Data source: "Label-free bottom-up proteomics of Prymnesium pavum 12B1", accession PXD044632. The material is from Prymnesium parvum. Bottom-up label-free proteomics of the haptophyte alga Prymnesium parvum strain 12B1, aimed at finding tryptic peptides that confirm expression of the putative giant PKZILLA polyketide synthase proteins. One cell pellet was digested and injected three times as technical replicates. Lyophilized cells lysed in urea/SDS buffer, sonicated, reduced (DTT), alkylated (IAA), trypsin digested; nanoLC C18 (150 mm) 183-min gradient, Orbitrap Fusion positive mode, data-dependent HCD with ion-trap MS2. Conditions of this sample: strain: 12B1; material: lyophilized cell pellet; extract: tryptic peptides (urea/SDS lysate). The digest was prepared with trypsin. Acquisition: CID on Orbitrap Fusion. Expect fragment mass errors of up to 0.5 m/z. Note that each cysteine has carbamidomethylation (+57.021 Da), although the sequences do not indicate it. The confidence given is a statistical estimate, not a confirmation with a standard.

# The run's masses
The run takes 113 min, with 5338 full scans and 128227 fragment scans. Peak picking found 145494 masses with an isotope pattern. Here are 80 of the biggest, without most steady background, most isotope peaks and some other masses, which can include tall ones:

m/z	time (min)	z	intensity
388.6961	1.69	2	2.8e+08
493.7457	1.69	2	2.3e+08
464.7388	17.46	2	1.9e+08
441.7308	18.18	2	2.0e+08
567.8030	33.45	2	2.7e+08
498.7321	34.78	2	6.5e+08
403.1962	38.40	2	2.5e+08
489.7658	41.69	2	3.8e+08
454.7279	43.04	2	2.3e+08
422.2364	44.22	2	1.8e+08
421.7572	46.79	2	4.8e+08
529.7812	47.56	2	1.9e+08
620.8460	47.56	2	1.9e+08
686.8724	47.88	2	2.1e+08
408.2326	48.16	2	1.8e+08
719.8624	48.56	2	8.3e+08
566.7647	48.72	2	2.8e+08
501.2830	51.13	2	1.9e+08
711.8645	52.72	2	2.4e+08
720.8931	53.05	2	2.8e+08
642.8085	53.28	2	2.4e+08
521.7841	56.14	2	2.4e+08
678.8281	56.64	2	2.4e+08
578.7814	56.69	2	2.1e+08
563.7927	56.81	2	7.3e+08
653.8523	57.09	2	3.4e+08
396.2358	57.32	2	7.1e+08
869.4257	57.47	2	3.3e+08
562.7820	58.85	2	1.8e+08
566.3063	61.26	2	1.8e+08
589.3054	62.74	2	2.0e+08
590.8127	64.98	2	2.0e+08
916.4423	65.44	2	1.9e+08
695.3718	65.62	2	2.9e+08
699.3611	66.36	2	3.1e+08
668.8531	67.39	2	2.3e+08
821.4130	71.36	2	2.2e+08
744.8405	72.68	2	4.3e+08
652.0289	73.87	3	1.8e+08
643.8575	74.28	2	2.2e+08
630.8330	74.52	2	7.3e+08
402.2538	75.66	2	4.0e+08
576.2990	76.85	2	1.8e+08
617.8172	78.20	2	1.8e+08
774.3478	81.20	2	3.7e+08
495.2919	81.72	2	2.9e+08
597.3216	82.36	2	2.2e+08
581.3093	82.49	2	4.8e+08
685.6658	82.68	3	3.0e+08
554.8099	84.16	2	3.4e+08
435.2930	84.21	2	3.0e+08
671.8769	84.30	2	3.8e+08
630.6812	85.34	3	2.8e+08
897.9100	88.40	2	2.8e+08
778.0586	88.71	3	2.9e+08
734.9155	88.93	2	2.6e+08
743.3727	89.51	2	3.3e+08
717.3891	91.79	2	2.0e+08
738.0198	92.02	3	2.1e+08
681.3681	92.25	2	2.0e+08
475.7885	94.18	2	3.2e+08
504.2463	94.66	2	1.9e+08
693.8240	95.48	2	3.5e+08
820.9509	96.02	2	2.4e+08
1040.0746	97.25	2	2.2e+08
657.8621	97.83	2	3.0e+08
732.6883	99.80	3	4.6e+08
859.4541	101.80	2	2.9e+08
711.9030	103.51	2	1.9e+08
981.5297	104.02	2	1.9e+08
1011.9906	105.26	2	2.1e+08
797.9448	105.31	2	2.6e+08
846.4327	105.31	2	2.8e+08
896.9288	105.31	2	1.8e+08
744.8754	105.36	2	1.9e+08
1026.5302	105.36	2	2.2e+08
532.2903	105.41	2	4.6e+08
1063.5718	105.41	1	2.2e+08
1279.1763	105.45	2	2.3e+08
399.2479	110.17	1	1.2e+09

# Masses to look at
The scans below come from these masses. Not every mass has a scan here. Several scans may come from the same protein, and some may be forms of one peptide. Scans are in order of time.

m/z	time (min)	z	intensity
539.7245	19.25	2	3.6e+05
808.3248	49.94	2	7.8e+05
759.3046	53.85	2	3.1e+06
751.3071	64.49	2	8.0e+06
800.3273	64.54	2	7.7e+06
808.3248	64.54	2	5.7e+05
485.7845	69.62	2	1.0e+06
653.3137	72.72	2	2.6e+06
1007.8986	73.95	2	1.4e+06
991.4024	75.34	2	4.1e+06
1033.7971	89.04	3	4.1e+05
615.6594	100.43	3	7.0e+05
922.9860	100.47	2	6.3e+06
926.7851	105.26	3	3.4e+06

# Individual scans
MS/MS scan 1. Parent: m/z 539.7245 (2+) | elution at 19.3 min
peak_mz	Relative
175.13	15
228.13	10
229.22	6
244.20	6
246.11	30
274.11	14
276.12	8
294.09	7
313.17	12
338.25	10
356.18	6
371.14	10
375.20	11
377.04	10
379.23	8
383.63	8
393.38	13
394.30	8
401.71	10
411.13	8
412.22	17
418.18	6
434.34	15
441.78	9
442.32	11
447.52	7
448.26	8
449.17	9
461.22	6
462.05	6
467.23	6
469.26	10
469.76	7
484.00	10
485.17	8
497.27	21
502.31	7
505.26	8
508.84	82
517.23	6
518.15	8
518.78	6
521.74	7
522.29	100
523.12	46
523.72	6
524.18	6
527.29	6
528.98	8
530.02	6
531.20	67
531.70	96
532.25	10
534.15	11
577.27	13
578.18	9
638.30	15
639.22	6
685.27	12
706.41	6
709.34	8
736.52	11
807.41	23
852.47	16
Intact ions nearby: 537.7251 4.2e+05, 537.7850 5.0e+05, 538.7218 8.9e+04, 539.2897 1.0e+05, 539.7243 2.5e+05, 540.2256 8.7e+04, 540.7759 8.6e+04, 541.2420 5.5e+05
Shortlist: no peptide assigned

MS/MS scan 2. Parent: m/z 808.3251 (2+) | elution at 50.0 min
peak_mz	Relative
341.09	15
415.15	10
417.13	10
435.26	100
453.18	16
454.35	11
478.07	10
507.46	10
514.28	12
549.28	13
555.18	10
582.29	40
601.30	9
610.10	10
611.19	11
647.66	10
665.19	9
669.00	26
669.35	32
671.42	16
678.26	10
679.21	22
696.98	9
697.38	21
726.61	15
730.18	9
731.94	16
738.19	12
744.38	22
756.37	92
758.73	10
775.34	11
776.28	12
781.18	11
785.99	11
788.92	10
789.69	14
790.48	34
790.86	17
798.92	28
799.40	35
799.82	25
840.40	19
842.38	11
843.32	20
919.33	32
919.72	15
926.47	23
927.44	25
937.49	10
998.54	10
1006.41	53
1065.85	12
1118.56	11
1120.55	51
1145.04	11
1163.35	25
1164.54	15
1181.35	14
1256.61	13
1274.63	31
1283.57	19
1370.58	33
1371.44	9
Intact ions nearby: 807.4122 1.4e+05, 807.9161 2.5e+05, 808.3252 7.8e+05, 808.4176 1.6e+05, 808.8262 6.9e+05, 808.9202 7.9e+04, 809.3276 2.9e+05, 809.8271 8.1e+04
Shortlist:
- MNSYNSYSSM(ox)PYR, confident
From: Uncharacterized protein (AB1Y20_014688, A0AB34IBK7)
Peak annotations: 435.26 is y3, 582.29 is y4, 669.35 is y5, 679.21 is b6-H2O, 697.38 is b6, 756.37 is y6, 799.40 is parent-H2O(2+), 842.38 is b7-H2O, 843.32 is b7-NH3, 919.33 is y7, 1006.41 is y8, 1120.55 is y9, 1163.35 is b10-H2O, 1164.54 is b10-H2O 13C, 1181.35 is b10, 1283.57 is y10, 1370.58 is y11, 1371.44 is y11 13C

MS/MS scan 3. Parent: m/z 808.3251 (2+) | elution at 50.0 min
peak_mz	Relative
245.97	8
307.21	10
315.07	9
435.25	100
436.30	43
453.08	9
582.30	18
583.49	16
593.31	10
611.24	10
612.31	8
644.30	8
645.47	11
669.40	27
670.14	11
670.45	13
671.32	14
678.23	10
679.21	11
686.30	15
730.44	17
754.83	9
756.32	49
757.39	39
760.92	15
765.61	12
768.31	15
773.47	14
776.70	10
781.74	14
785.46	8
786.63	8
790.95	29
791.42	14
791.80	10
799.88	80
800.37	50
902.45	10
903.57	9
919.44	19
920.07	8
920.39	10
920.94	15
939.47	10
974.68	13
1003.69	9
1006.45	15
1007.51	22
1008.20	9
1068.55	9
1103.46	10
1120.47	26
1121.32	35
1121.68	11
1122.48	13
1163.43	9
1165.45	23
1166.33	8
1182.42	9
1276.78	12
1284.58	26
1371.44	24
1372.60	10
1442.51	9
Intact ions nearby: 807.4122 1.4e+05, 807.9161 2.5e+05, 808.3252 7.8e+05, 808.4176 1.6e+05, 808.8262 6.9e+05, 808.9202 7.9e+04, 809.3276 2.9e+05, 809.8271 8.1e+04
Same precursor as scan 2 and at about the same time. Recurring here: that scan's y3, y4, y5, y6, y7, y8 and y9.
Shortlist:
- MNSYNSYSSM(ox)PYR, confident
From: Uncharacterized protein (AB1Y20_014688, A0AB34IBK7)
Peak annotations: 245.97 is b2, 315.07 is b3-H2O, 435.25 is y3, 582.30 is y4, 593.31 is b5-NH3, 669.40 is y5, 679.21 is b6-H2O, 756.32 is y6, 919.44 is y7, 1006.45 is y8, 1103.46 is y9-NH3, 1120.47 is y9, 1163.43 is b10-H2O

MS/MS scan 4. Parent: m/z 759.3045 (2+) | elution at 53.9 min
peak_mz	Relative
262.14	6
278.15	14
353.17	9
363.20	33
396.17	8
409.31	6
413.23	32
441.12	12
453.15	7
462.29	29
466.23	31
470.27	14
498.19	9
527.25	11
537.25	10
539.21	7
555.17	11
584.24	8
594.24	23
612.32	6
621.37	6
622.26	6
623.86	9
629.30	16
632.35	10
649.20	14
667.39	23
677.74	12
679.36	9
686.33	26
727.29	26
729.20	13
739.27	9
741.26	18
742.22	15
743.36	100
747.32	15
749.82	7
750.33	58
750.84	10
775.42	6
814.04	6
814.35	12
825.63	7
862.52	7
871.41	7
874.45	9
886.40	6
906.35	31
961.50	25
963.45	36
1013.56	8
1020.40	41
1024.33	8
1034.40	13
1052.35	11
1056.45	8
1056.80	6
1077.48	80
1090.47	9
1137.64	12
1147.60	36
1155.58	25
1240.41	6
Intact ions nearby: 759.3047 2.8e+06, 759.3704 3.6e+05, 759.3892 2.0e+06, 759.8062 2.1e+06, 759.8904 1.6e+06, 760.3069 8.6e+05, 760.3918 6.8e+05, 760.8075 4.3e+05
Shortlist:
- YGGYGGGYGGYGM(ox)SR, confident
From: Uncharacterized protein (AB1Y20_014688, A0AB34IBK7)
Peak annotations: 262.14 is y2, 278.15 is b3, 363.20 is y7-H2O(2+), 409.31 is y3, 413.23 is a4, 441.12 is b4, 466.23 is y4, 470.27 is a5, 498.19 is b5, 527.25 is a6, 537.25 is b6-H2O, 539.21 is y11(2+), 555.17 is b6, 584.24 is a7, 594.24 is b7-H2O, 629.30 is y5, 649.20 is y13(2+), 677.74 is y14(2+), 686.33 is y6, 743.36 is y7, 747.32 is a8, 750.33 is parent-H2O(2+), 775.42 is b8, 814.35 is b9-H2O, 871.41 is b10-H2O, 906.35 is y8, 963.45 is y9, 1020.40 is y10, 1034.40 is b11-H2O, 1052.35 is b11, 1077.48 is y11, 1240.41 is y12

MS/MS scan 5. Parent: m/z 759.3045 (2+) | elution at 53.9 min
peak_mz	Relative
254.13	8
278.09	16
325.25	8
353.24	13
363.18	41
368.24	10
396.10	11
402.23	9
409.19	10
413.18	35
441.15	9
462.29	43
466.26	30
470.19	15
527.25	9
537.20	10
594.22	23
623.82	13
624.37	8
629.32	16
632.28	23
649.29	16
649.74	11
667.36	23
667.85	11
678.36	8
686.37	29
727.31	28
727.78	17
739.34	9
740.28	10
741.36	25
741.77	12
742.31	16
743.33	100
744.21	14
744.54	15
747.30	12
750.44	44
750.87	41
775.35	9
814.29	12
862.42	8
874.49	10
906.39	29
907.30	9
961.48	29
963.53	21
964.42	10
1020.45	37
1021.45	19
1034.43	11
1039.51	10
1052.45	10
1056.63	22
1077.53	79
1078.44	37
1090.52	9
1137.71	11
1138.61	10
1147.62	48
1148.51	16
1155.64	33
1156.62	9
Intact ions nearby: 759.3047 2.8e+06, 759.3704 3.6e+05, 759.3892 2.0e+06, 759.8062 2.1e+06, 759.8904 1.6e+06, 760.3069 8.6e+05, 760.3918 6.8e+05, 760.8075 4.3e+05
Same precursor as scan 4 and at about the same time. Recurring here: scan 4's y5, y6, y7, y8, y9, y10, y11 and y13(2+).
Shortlist:
- YGGYGGGYGGYGM(ox)SR, confident
From: Uncharacterized protein (AB1Y20_014688, A0AB34IBK7)
Peak annotations: 278.09 is b3, 409.19 is y3, 441.15 is b4, 466.26 is y4, 470.19 is a5, 527.25 is a6, 537.20 is b6-H2O, 594.22 is b7-H2O, 629.32 is y5, 649.29 is y13(2+), 686.37 is y6, 743.33 is y7, 744.21 is y7 13C, 750.44 is parent-H2O(2+), 775.35 is b8, 814.29 is b9-H2O, 906.39 is y8, 907.30 is y8 13C, 963.53 is y9, 964.42 is y9 13C, 1020.45 is y10, 1021.45 is y10 13C, 1034.43 is b11-H2O, 1052.45 is b11, 1077.53 is y11, 1078.44 is y11 13C

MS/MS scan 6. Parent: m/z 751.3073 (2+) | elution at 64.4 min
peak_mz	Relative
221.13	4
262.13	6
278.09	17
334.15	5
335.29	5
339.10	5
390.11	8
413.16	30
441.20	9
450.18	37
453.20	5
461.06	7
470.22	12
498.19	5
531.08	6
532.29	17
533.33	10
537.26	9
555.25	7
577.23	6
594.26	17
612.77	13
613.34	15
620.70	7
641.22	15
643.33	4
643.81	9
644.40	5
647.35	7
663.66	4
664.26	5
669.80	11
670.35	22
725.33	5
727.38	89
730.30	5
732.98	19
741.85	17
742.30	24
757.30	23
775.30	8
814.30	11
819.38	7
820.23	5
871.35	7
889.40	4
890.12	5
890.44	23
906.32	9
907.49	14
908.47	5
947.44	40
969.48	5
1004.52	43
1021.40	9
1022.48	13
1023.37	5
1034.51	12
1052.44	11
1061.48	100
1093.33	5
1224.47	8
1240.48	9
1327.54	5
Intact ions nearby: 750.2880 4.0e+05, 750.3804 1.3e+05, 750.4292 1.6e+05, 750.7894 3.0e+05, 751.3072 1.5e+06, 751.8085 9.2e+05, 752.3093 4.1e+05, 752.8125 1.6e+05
Against scan 4, the neutral mass is about 15.99 Da lighter. Recurring here: that scan's b3, b4, b5, b6, b8, b11 and y2. Moved by the same mass: that scan's y4 to 450.18, y5 to 613.34, y6 to 670.35, y7 to 727.38, y8 to 890.44.
Shortlist:
- YGGYGGGYGGYGMSR, confident
From: Uncharacterized protein (AB1Y20_014688, A0AB34IBK7)
Peak annotations: 221.13 is b2, 262.13 is y2, 278.09 is b3, 413.16 is a4, 441.20 is b4, 450.18 is y4, 470.22 is a5, 498.19 is b5, 537.26 is b6-H2O, 555.25 is b6, 594.26 is b7-H2O, 612.77 is y12(2+), 613.34 is y5, 641.22 is y13(2+), 669.80 is y14(2+), 670.35 is y6, 727.38 is y7, 742.30 is parent-H2O(2+), 757.30 is b8-H2O, 775.30 is b8, 814.30 is b9-H2O, 871.35 is b10-H2O, 889.40 is b10, 890.44 is y8, 947.44 is y9, 1004.52 is y10, 1034.51 is b11-H2O, 1052.44 is b11, 1061.48 is y11, 1224.47 is y12, 1240.48 is b13, 1327.54 is b14

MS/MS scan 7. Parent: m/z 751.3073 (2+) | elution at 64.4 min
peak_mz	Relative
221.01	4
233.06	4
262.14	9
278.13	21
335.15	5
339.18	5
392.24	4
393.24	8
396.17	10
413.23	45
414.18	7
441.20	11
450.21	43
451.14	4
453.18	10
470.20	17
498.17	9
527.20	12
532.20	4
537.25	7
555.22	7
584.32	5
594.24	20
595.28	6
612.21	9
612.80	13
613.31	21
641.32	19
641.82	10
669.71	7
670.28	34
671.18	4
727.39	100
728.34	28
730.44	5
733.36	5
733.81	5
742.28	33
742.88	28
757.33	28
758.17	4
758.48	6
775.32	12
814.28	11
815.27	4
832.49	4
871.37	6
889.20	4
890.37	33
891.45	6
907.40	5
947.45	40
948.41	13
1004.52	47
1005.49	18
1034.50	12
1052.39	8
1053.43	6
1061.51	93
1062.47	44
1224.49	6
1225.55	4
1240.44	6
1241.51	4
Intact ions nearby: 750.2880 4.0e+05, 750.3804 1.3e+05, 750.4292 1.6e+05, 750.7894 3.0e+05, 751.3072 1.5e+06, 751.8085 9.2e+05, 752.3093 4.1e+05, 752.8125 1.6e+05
The same precursor as scan 6 and at about the same time. Recurring here: scan 6's y8, y9, y10, y11, y12, y12(2+), y13(2+) and y14(2+).
Shortlist:
- YGGYGGGYGGYGMSR, confident
From: Uncharacterized protein (AB1Y20_014688, A0AB34IBK7)
Peak annotations: 221.01 is b2, 262.14 is y2, 278.13 is b3, 393.24 is y3, 413.23 is a4, 441.20 is b4, 450.21 is y4, 451.14 is y4 13C, 470.20 is a5, 498.17 is b5, 527.20 is a6, 537.25 is b6-H2O, 555.22 is b6, 584.32 is a7, 594.24 is b7-H2O, 612.21 is b7, 612.80 is y12(2+), 613.31 is y5, 641.32 is y13(2+), 669.71 is y14(2+), 670.28 is y6, 671.18 is y6 13C, 727.39 is y7, 728.34 is y7 13C, 742.28 is parent-H2O(2+), 757.33 is b8-H2O, 758.17 is b8-H2O 13C, 775.32 is b8, 814.28 is b9-H2O, 815.27 is b9-H2O 13C, 832.49 is b9, 871.37 is b10-H2O, 890.37 is y8, 891.45 is y8 13C, 947.45 is y9, 948.41 is y9 13C, 1004.52 is y10, 1005.49 is y10 13C, 1034.50 is b11-H2O, 1052.39 is b11, 1053.43 is b11 13C, 1061.51 is y11, 1062.47 is y11 13C, 1224.49 is y12, 1225.55 is y12 13C, 1240.44 is b13, 1241.51 is b13 13C

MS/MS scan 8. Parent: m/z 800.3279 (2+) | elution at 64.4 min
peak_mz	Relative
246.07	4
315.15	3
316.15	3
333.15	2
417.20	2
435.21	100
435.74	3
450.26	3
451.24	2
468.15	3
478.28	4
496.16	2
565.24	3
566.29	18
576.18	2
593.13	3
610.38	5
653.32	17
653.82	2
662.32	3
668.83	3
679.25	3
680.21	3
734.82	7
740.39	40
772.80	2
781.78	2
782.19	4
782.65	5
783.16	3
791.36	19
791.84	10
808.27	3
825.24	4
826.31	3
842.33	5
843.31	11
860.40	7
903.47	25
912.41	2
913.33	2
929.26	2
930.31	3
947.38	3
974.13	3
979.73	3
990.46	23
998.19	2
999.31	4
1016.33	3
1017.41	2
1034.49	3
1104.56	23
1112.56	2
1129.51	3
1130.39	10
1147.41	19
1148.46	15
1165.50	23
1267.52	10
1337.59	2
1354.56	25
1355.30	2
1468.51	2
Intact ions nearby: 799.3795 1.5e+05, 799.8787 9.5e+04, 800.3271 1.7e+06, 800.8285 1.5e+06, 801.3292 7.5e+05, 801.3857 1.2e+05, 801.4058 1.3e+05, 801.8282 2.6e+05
Relative to scan 2, the neutral mass is about 15.99 Da lighter. Shared peaks include scan 2's y3. Moved by the same mass: that scan's b10 to 1165.50, y4 to 566.29, y5 to 653.32, y6 to 740.39, y7 to 903.47.
Shortlist:
- MNSYNSYSSMPYR, confident
From: Uncharacterized protein (AB1Y20_014688, A0AB34IBK7)
Peak annotations: 246.07 is b2, 315.15 is b3-H2O, 316.15 is b3-NH3, 333.15 is b3, 417.20 is y3-H2O, 435.21 is y3, 468.15 is a4, 478.28 is b4-H2O, 496.16 is b4, 566.29 is y4, 593.13 is b5-NH3, 610.38 is b5, 653.32 is y5, 679.25 is b6-H2O, 680.21 is b6-NH3, 734.82 is y12(2+), 740.39 is y6, 791.36 is parent-H2O(2+), 842.33 is b7-H2O, 843.31 is b7-NH3, 860.40 is b7, 903.47 is y7, 930.31 is b8-NH3, 947.38 is b8, 990.46 is y8, 1016.33 is b9-H2O, 1034.49 is b9, 1104.56 is y9, 1147.41 is b10-H2O, 1165.50 is b10, 1267.52 is y10, 1337.59 is y11-NH3, 1354.56 is y11

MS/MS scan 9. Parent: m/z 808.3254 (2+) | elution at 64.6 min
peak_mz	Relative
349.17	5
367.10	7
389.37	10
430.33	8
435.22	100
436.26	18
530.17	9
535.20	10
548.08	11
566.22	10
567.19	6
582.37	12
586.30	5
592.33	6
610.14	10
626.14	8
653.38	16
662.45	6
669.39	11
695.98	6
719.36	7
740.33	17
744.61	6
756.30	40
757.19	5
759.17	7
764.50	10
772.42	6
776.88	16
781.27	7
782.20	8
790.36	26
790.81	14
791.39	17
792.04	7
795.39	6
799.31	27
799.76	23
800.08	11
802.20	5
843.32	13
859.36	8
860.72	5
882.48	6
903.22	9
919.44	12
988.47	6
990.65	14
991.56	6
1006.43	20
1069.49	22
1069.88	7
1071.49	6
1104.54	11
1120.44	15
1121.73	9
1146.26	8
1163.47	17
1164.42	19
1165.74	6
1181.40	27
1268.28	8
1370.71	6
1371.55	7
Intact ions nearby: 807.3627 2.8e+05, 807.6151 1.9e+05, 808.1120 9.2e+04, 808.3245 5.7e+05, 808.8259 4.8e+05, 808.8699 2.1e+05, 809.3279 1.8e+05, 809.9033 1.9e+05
Same precursor as scan 2, but 15 min later. Recurring here: that scan's b10, y3, y5, y6, y7, y8, y9 and y11.
Shortlist:
- MNSYNSYSSM(ox)PYR, probable
- M(ox)NSYNSYSSMPYR, unlikely
Too few site-determining ions to place the modification firmly.
From: Uncharacterized protein (AB1Y20_014688, A0AB34IBK7)
Peak annotations for the leading candidate: 435.22 is y3, 436.26 is y3 13C, 582.37 is y4 or a5, 592.33 is b5-H2O, 610.14 is b5, 669.39 is y5, 756.30 is y6, 757.19 is y6 13C, 799.31 is parent-H2O(2+), 843.32 is b7-NH3, 919.44 is y7, 988.47 is y8-H2O, 1006.43 is y8, 1120.44 is y9, 1163.47 is b10-H2O, 1164.42 is b10-NH3, 1181.40 is b10, 1370.71 is y11, 1371.55 is y11 13C

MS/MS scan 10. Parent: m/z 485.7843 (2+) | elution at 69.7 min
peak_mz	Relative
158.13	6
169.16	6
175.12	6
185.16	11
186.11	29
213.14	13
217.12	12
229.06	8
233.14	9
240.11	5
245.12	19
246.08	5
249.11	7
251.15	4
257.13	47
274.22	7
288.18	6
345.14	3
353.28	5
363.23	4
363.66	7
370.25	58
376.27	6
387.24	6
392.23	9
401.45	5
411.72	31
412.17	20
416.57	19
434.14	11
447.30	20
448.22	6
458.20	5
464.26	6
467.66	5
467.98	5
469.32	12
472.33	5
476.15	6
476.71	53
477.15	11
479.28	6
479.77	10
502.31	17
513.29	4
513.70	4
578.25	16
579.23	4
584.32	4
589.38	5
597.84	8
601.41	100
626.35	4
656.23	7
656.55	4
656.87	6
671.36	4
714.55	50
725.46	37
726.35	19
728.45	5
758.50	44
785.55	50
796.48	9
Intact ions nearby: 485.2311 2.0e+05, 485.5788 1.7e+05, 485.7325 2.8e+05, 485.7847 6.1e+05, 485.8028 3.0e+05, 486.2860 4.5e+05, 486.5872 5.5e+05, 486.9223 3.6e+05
Shortlist:
- NAAIVDLVR, confident
From: Chitin-binding type-4 domain-containing protein (AB1Y20_013447, A0AB34IJ35)
Peak annotations: 169.16 is b2-NH3, 175.12 is y1, 186.11 is b2, 240.11 is b3-NH3, 257.13 is b3, 274.22 is y2, 353.28 is b4-NH3, 370.25 is b4, 387.24 is y3, 469.32 is b5, 476.71 is parent-H2O(2+), 502.31 is y4, 584.32 is b6, 601.41 is y5, 714.55 is y6, 785.55 is y7, 796.48 is b8

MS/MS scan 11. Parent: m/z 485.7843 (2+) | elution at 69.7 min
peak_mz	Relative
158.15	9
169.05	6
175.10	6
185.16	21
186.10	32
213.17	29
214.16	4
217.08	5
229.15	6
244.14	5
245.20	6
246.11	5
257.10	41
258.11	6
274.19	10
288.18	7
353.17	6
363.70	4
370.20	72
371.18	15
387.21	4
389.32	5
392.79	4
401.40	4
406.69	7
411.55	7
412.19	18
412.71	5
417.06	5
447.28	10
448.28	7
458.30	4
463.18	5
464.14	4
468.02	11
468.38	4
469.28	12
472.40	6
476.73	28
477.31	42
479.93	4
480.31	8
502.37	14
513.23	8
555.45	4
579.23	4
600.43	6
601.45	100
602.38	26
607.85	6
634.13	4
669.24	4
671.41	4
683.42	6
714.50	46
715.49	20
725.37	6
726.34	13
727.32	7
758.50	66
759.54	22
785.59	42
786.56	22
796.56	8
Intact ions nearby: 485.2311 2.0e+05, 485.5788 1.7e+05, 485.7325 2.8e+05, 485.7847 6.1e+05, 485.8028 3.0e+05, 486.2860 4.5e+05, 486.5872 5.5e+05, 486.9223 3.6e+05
The same precursor as scan 10 and at about the same time. The peaks in common include that scan's b8, y1, y2, y3, y4, y5, y6 and y7.
Shortlist:
- NAAIVDLVR, confident
From: Chitin-binding type-4 domain-containing protein (AB1Y20_013447, A0AB34IJ35)
Peak annotations: 158.15 is a2 or y1-NH3, 169.05 is b2-NH3, 175.10 is y1, 186.10 is b2, 229.15 is a3, 257.10 is b3, 274.19 is y2, 353.17 is b4-NH3, 370.20 is b4, 371.18 is b4 13C, 387.21 is y3, 469.28 is b5, 476.73 is parent-H2O(2+), 502.37 is y4, 601.45 is y5, 602.38 is y5 13C, 714.50 is y6, 715.49 is y6 13C, 785.59 is y7, 786.56 is y7 13C, 796.56 is b8

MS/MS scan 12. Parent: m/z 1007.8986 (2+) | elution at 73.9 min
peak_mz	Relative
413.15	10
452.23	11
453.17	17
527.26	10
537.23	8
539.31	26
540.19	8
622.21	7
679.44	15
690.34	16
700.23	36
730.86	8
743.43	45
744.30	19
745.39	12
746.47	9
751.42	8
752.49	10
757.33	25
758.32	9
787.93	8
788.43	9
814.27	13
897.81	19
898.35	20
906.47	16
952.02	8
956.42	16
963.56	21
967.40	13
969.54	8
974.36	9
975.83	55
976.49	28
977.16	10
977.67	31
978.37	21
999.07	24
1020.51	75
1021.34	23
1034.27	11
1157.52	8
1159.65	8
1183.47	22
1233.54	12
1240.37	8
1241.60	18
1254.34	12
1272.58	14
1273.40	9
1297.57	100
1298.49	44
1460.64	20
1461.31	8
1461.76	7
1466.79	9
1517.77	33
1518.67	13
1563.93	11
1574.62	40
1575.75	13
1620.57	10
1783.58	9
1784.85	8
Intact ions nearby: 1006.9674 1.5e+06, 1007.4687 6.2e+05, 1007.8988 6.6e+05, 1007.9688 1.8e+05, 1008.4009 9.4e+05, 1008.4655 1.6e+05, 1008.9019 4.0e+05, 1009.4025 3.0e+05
Shortlist:
- YGGYGGYGGYGGYGM(ox)SGYGR, confident
From: Uncharacterized protein (AB1Y20_014688, A0AB34IBK7)
Peak annotations: 413.15 is a4, 452.23 is y4, 527.26 is a6, 537.23 is b6-H2O, 539.31 is y5, 540.19 is y5 13C, 690.34 is a7, 700.23 is b7-H2O, 730.86 is y14(2+), 743.43 is y7, 744.30 is y7 13C, 757.33 is b8-H2O, 758.32 is b8-H2O 13C, 787.93 is y16(2+), 906.47 is y8, 963.56 is y9, 999.07 is parent-H2O(2+), 1020.51 is y10, 1021.34 is y10 13C, 1183.47 is y11, 1272.58 is b13, 1273.40 is b13 13C, 1297.57 is y13, 1298.49 is y13 13C, 1460.64 is y14, 1517.77 is y15, 1518.67 is y15 13C, 1574.62 is y16, 1575.75 is y16 13C, 1620.57 is b17

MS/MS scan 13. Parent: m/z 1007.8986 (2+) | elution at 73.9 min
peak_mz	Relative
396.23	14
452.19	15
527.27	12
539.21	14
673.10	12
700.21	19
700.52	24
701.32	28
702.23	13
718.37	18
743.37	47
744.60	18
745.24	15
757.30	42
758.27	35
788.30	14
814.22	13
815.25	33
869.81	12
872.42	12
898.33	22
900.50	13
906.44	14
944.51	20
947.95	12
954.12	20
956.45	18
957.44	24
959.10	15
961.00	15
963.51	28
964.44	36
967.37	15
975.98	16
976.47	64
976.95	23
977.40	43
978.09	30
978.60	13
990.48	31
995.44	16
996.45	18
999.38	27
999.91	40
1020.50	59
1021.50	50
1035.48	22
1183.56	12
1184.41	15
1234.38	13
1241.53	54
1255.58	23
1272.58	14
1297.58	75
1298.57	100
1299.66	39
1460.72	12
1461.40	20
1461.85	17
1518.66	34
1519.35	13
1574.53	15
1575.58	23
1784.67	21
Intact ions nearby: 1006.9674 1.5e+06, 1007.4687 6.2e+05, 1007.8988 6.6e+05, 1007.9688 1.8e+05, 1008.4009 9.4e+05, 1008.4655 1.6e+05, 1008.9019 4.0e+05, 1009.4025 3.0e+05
Same precursor as scan 12 and at about the same time. Recurring here: scan 12's y7, y8, y9, y10, y11, y13, y14 and y16.
Shortlist:
- YGGYGGYGGYGGYGM(ox)SGYGR, confident
From: Uncharacterized protein (AB1Y20_014688, A0AB34IBK7)
Peak annotations: 452.19 is y4, 527.27 is a6, 539.21 is y5, 700.52 is b7-H2O, 718.37 is b7, 743.37 is y7, 757.30 is b8-H2O, 814.22 is b9-H2O, 906.44 is y8, 963.51 is y9, 995.44 is b10, 1020.50 is y10, 1183.56 is y11, 1272.58 is b13, 1297.58 is y13, 1460.72 is y14, 1574.53 is y16

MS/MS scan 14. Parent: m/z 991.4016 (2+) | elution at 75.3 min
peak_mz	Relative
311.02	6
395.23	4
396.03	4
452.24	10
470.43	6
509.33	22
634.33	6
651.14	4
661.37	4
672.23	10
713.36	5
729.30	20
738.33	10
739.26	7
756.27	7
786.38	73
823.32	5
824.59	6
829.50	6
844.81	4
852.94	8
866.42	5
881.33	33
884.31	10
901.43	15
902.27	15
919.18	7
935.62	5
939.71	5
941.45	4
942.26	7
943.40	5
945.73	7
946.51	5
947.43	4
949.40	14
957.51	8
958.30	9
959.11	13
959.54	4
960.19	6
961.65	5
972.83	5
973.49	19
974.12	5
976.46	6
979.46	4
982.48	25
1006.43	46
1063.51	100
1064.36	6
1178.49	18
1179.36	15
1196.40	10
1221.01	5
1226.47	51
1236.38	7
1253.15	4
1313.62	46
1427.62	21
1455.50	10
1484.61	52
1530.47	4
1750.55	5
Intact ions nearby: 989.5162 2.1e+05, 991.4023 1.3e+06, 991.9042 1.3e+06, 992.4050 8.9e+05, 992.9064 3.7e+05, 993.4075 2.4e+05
Shortlist:
- GYGGYGNSYGGYGGYGGYGR, confident
From: Uncharacterized protein (AB1Y20_014688, A0AB34IBK7)
Peak annotations: 395.23 is y3, 452.24 is y4, 509.33 is y5, 651.14 is b7-H2O, 672.23 is y6, 729.30 is y7, 738.33 is b8-H2O, 756.27 is b8, 786.38 is y8, 824.59 is y16(2+), 852.94 is y17(2+), 881.33 is y18(2+), 901.43 is b9-H2O, 949.40 is y9, 958.30 is b10-H2O, 976.46 is b10, 982.48 is parent-H2O(2+), 1006.43 is y10, 1063.51 is y11, 1064.36 is y11 13C, 1178.49 is b12-H2O, 1179.36 is b12-H2O 13C, 1196.40 is b12, 1226.47 is y12, 1236.38 is b13-NH3, 1313.62 is y13, 1427.62 is y14, 1455.50 is b15-H2O, 1484.61 is y15, 1530.47 is b16, 1750.55 is b18

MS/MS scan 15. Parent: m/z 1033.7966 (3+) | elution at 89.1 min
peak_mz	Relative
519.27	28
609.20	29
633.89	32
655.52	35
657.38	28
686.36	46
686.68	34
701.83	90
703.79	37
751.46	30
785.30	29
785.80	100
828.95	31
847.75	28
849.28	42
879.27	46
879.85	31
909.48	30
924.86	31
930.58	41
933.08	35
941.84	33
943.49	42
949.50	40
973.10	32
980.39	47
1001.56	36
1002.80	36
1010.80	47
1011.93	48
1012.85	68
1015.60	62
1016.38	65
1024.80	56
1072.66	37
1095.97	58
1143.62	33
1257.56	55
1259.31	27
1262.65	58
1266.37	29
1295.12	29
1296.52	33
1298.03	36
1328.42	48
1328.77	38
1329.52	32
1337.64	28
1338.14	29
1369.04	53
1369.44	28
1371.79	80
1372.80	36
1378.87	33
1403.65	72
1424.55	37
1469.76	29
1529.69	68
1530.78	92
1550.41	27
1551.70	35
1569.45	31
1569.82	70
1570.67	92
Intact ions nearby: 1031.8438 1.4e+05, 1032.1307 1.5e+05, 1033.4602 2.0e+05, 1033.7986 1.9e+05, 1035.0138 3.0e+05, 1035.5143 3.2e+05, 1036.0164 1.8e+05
Shortlist:
- SPGLAPVTDACGMAGGSPTPMYNGAEYTPTK at M+1, probable
From: Chitin-binding type-4 domain-containing protein (AB1Y20_013447, A0AB34IJ35)
Peak annotations: 609.20 is y5, 785.30 is y14(2+), 828.95 is y15(2+), 909.48 is b10, 980.39 is y9, 1015.60 is y20(2+), 1095.97 is y21(2+), 1143.62 is y10, 1257.56 is b13, 1371.79 is y12, 1529.69 is b17, 1569.82 is y14

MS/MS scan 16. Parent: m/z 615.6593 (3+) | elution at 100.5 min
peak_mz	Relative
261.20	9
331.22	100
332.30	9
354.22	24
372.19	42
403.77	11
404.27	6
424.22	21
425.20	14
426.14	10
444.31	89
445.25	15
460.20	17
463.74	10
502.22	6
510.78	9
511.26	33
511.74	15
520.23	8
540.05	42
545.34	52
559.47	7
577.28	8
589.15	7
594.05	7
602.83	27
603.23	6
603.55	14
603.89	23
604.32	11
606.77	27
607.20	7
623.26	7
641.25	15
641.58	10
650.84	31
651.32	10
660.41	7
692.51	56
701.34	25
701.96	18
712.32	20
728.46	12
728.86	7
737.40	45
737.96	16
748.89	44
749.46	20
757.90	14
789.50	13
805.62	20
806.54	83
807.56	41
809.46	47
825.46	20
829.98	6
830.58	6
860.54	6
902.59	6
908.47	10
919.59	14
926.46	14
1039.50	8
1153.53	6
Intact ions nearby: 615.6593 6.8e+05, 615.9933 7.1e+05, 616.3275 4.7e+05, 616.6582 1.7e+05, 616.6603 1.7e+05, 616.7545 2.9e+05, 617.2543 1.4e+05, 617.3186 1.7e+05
Shortlist:
- ADGQPATALTLNFTLPSK, confident
From: ATP synthase F1 complex delta/epsilon subunit N-terminal domain-containing protein (AB1Y20_002519, A0AB34JAM8)
Peak annotations: 331.22 is y3, 354.22 is b4-H2O, 372.19 is b4, 403.77 is y7(2+), 444.31 is y4, 445.25 is y4 13C, 463.74 is b10(2+), 510.78 is y9(2+), 520.23 is b11(2+), 545.34 is y5, 577.28 is b12(2+), 594.05 is y11-H2O(2+), 602.83 is y11(2+), 623.26 is b7-H2O, 641.25 is b7, 650.84 is b13(2+), 692.51 is y6, 701.34 is b14(2+), 712.32 is b8, 728.46 is y14-H2O(2+), 737.40 is y14(2+), 748.89 is b15-H2O(2+), 757.90 is b15(2+), 789.50 is y7-NH3, 806.54 is y7 or b16(2+), 825.46 is b9, 829.98 is y16(2+), 902.59 is y8-NH3, 908.47 is b10-H2O, 919.59 is y8, 926.46 is b10, 1039.50 is b11, 1153.53 is b12

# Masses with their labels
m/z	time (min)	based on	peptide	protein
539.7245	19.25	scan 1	unknown	-
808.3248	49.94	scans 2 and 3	MNSYNSYSSM(ox)PYR	Uncharacterized protein (A0AB34IBK7)
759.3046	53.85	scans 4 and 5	YGGYGGGYGGYGM(ox)SR	Uncharacterized protein (A0AB34IBK7)
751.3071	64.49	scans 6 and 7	YGGYGGGYGGYGMSR	Uncharacterized protein (A0AB34IBK7)
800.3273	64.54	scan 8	MNSYNSYSSMPYR	Uncharacterized protein (A0AB34IBK7)
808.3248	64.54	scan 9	MNSYNSYSSM(ox)PYR (site uncertain)	Uncharacterized protein (A0AB34IBK7)
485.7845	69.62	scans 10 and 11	NAAIVDLVR	Chitin-binding type-4 domain-containing protein (A0AB34IJ35)
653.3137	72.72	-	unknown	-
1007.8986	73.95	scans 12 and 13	YGGYGGYGGYGGYGM(ox)SGYGR	Uncharacterized protein (A0AB34IBK7)
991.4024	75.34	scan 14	GYGGYGNSYGGYGGYGGYGR	Uncharacterized protein (A0AB34IBK7)
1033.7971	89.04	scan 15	SPGLAPVTDACGMAGGSPTPMYNGAEYTPTK at M+1	Chitin-binding type-4 domain-containing protein (A0AB34IJ35)
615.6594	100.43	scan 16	ADGQPATALTLNFTLPSK	ATP synthase F1 complex delta/epsilon subunit N-terminal domain-containing protein (A0AB34JAM8)
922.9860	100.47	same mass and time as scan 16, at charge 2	ADGQPATALTLNFTLPSK	ATP synthase F1 complex delta/epsilon subunit N-terminal domain-containing protein (A0AB34JAM8)
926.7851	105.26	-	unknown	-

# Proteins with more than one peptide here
- Scans 2, 3, 4, 5, 6, 7, 8, 9, 12, 13 and 14: 4 peptides of Uncharacterized protein (AB1Y20_014688, A0AB34IBK7). These scans cover residues 279-333 and 352-364 of its 371 residues.
- Scans 10, 11 and 15: 2 peptides of Chitin-binding type-4 domain-containing protein (AB1Y20_013447, A0AB34IJ35). These scans cover residues 134-164 and 312-320 of its 353 residues.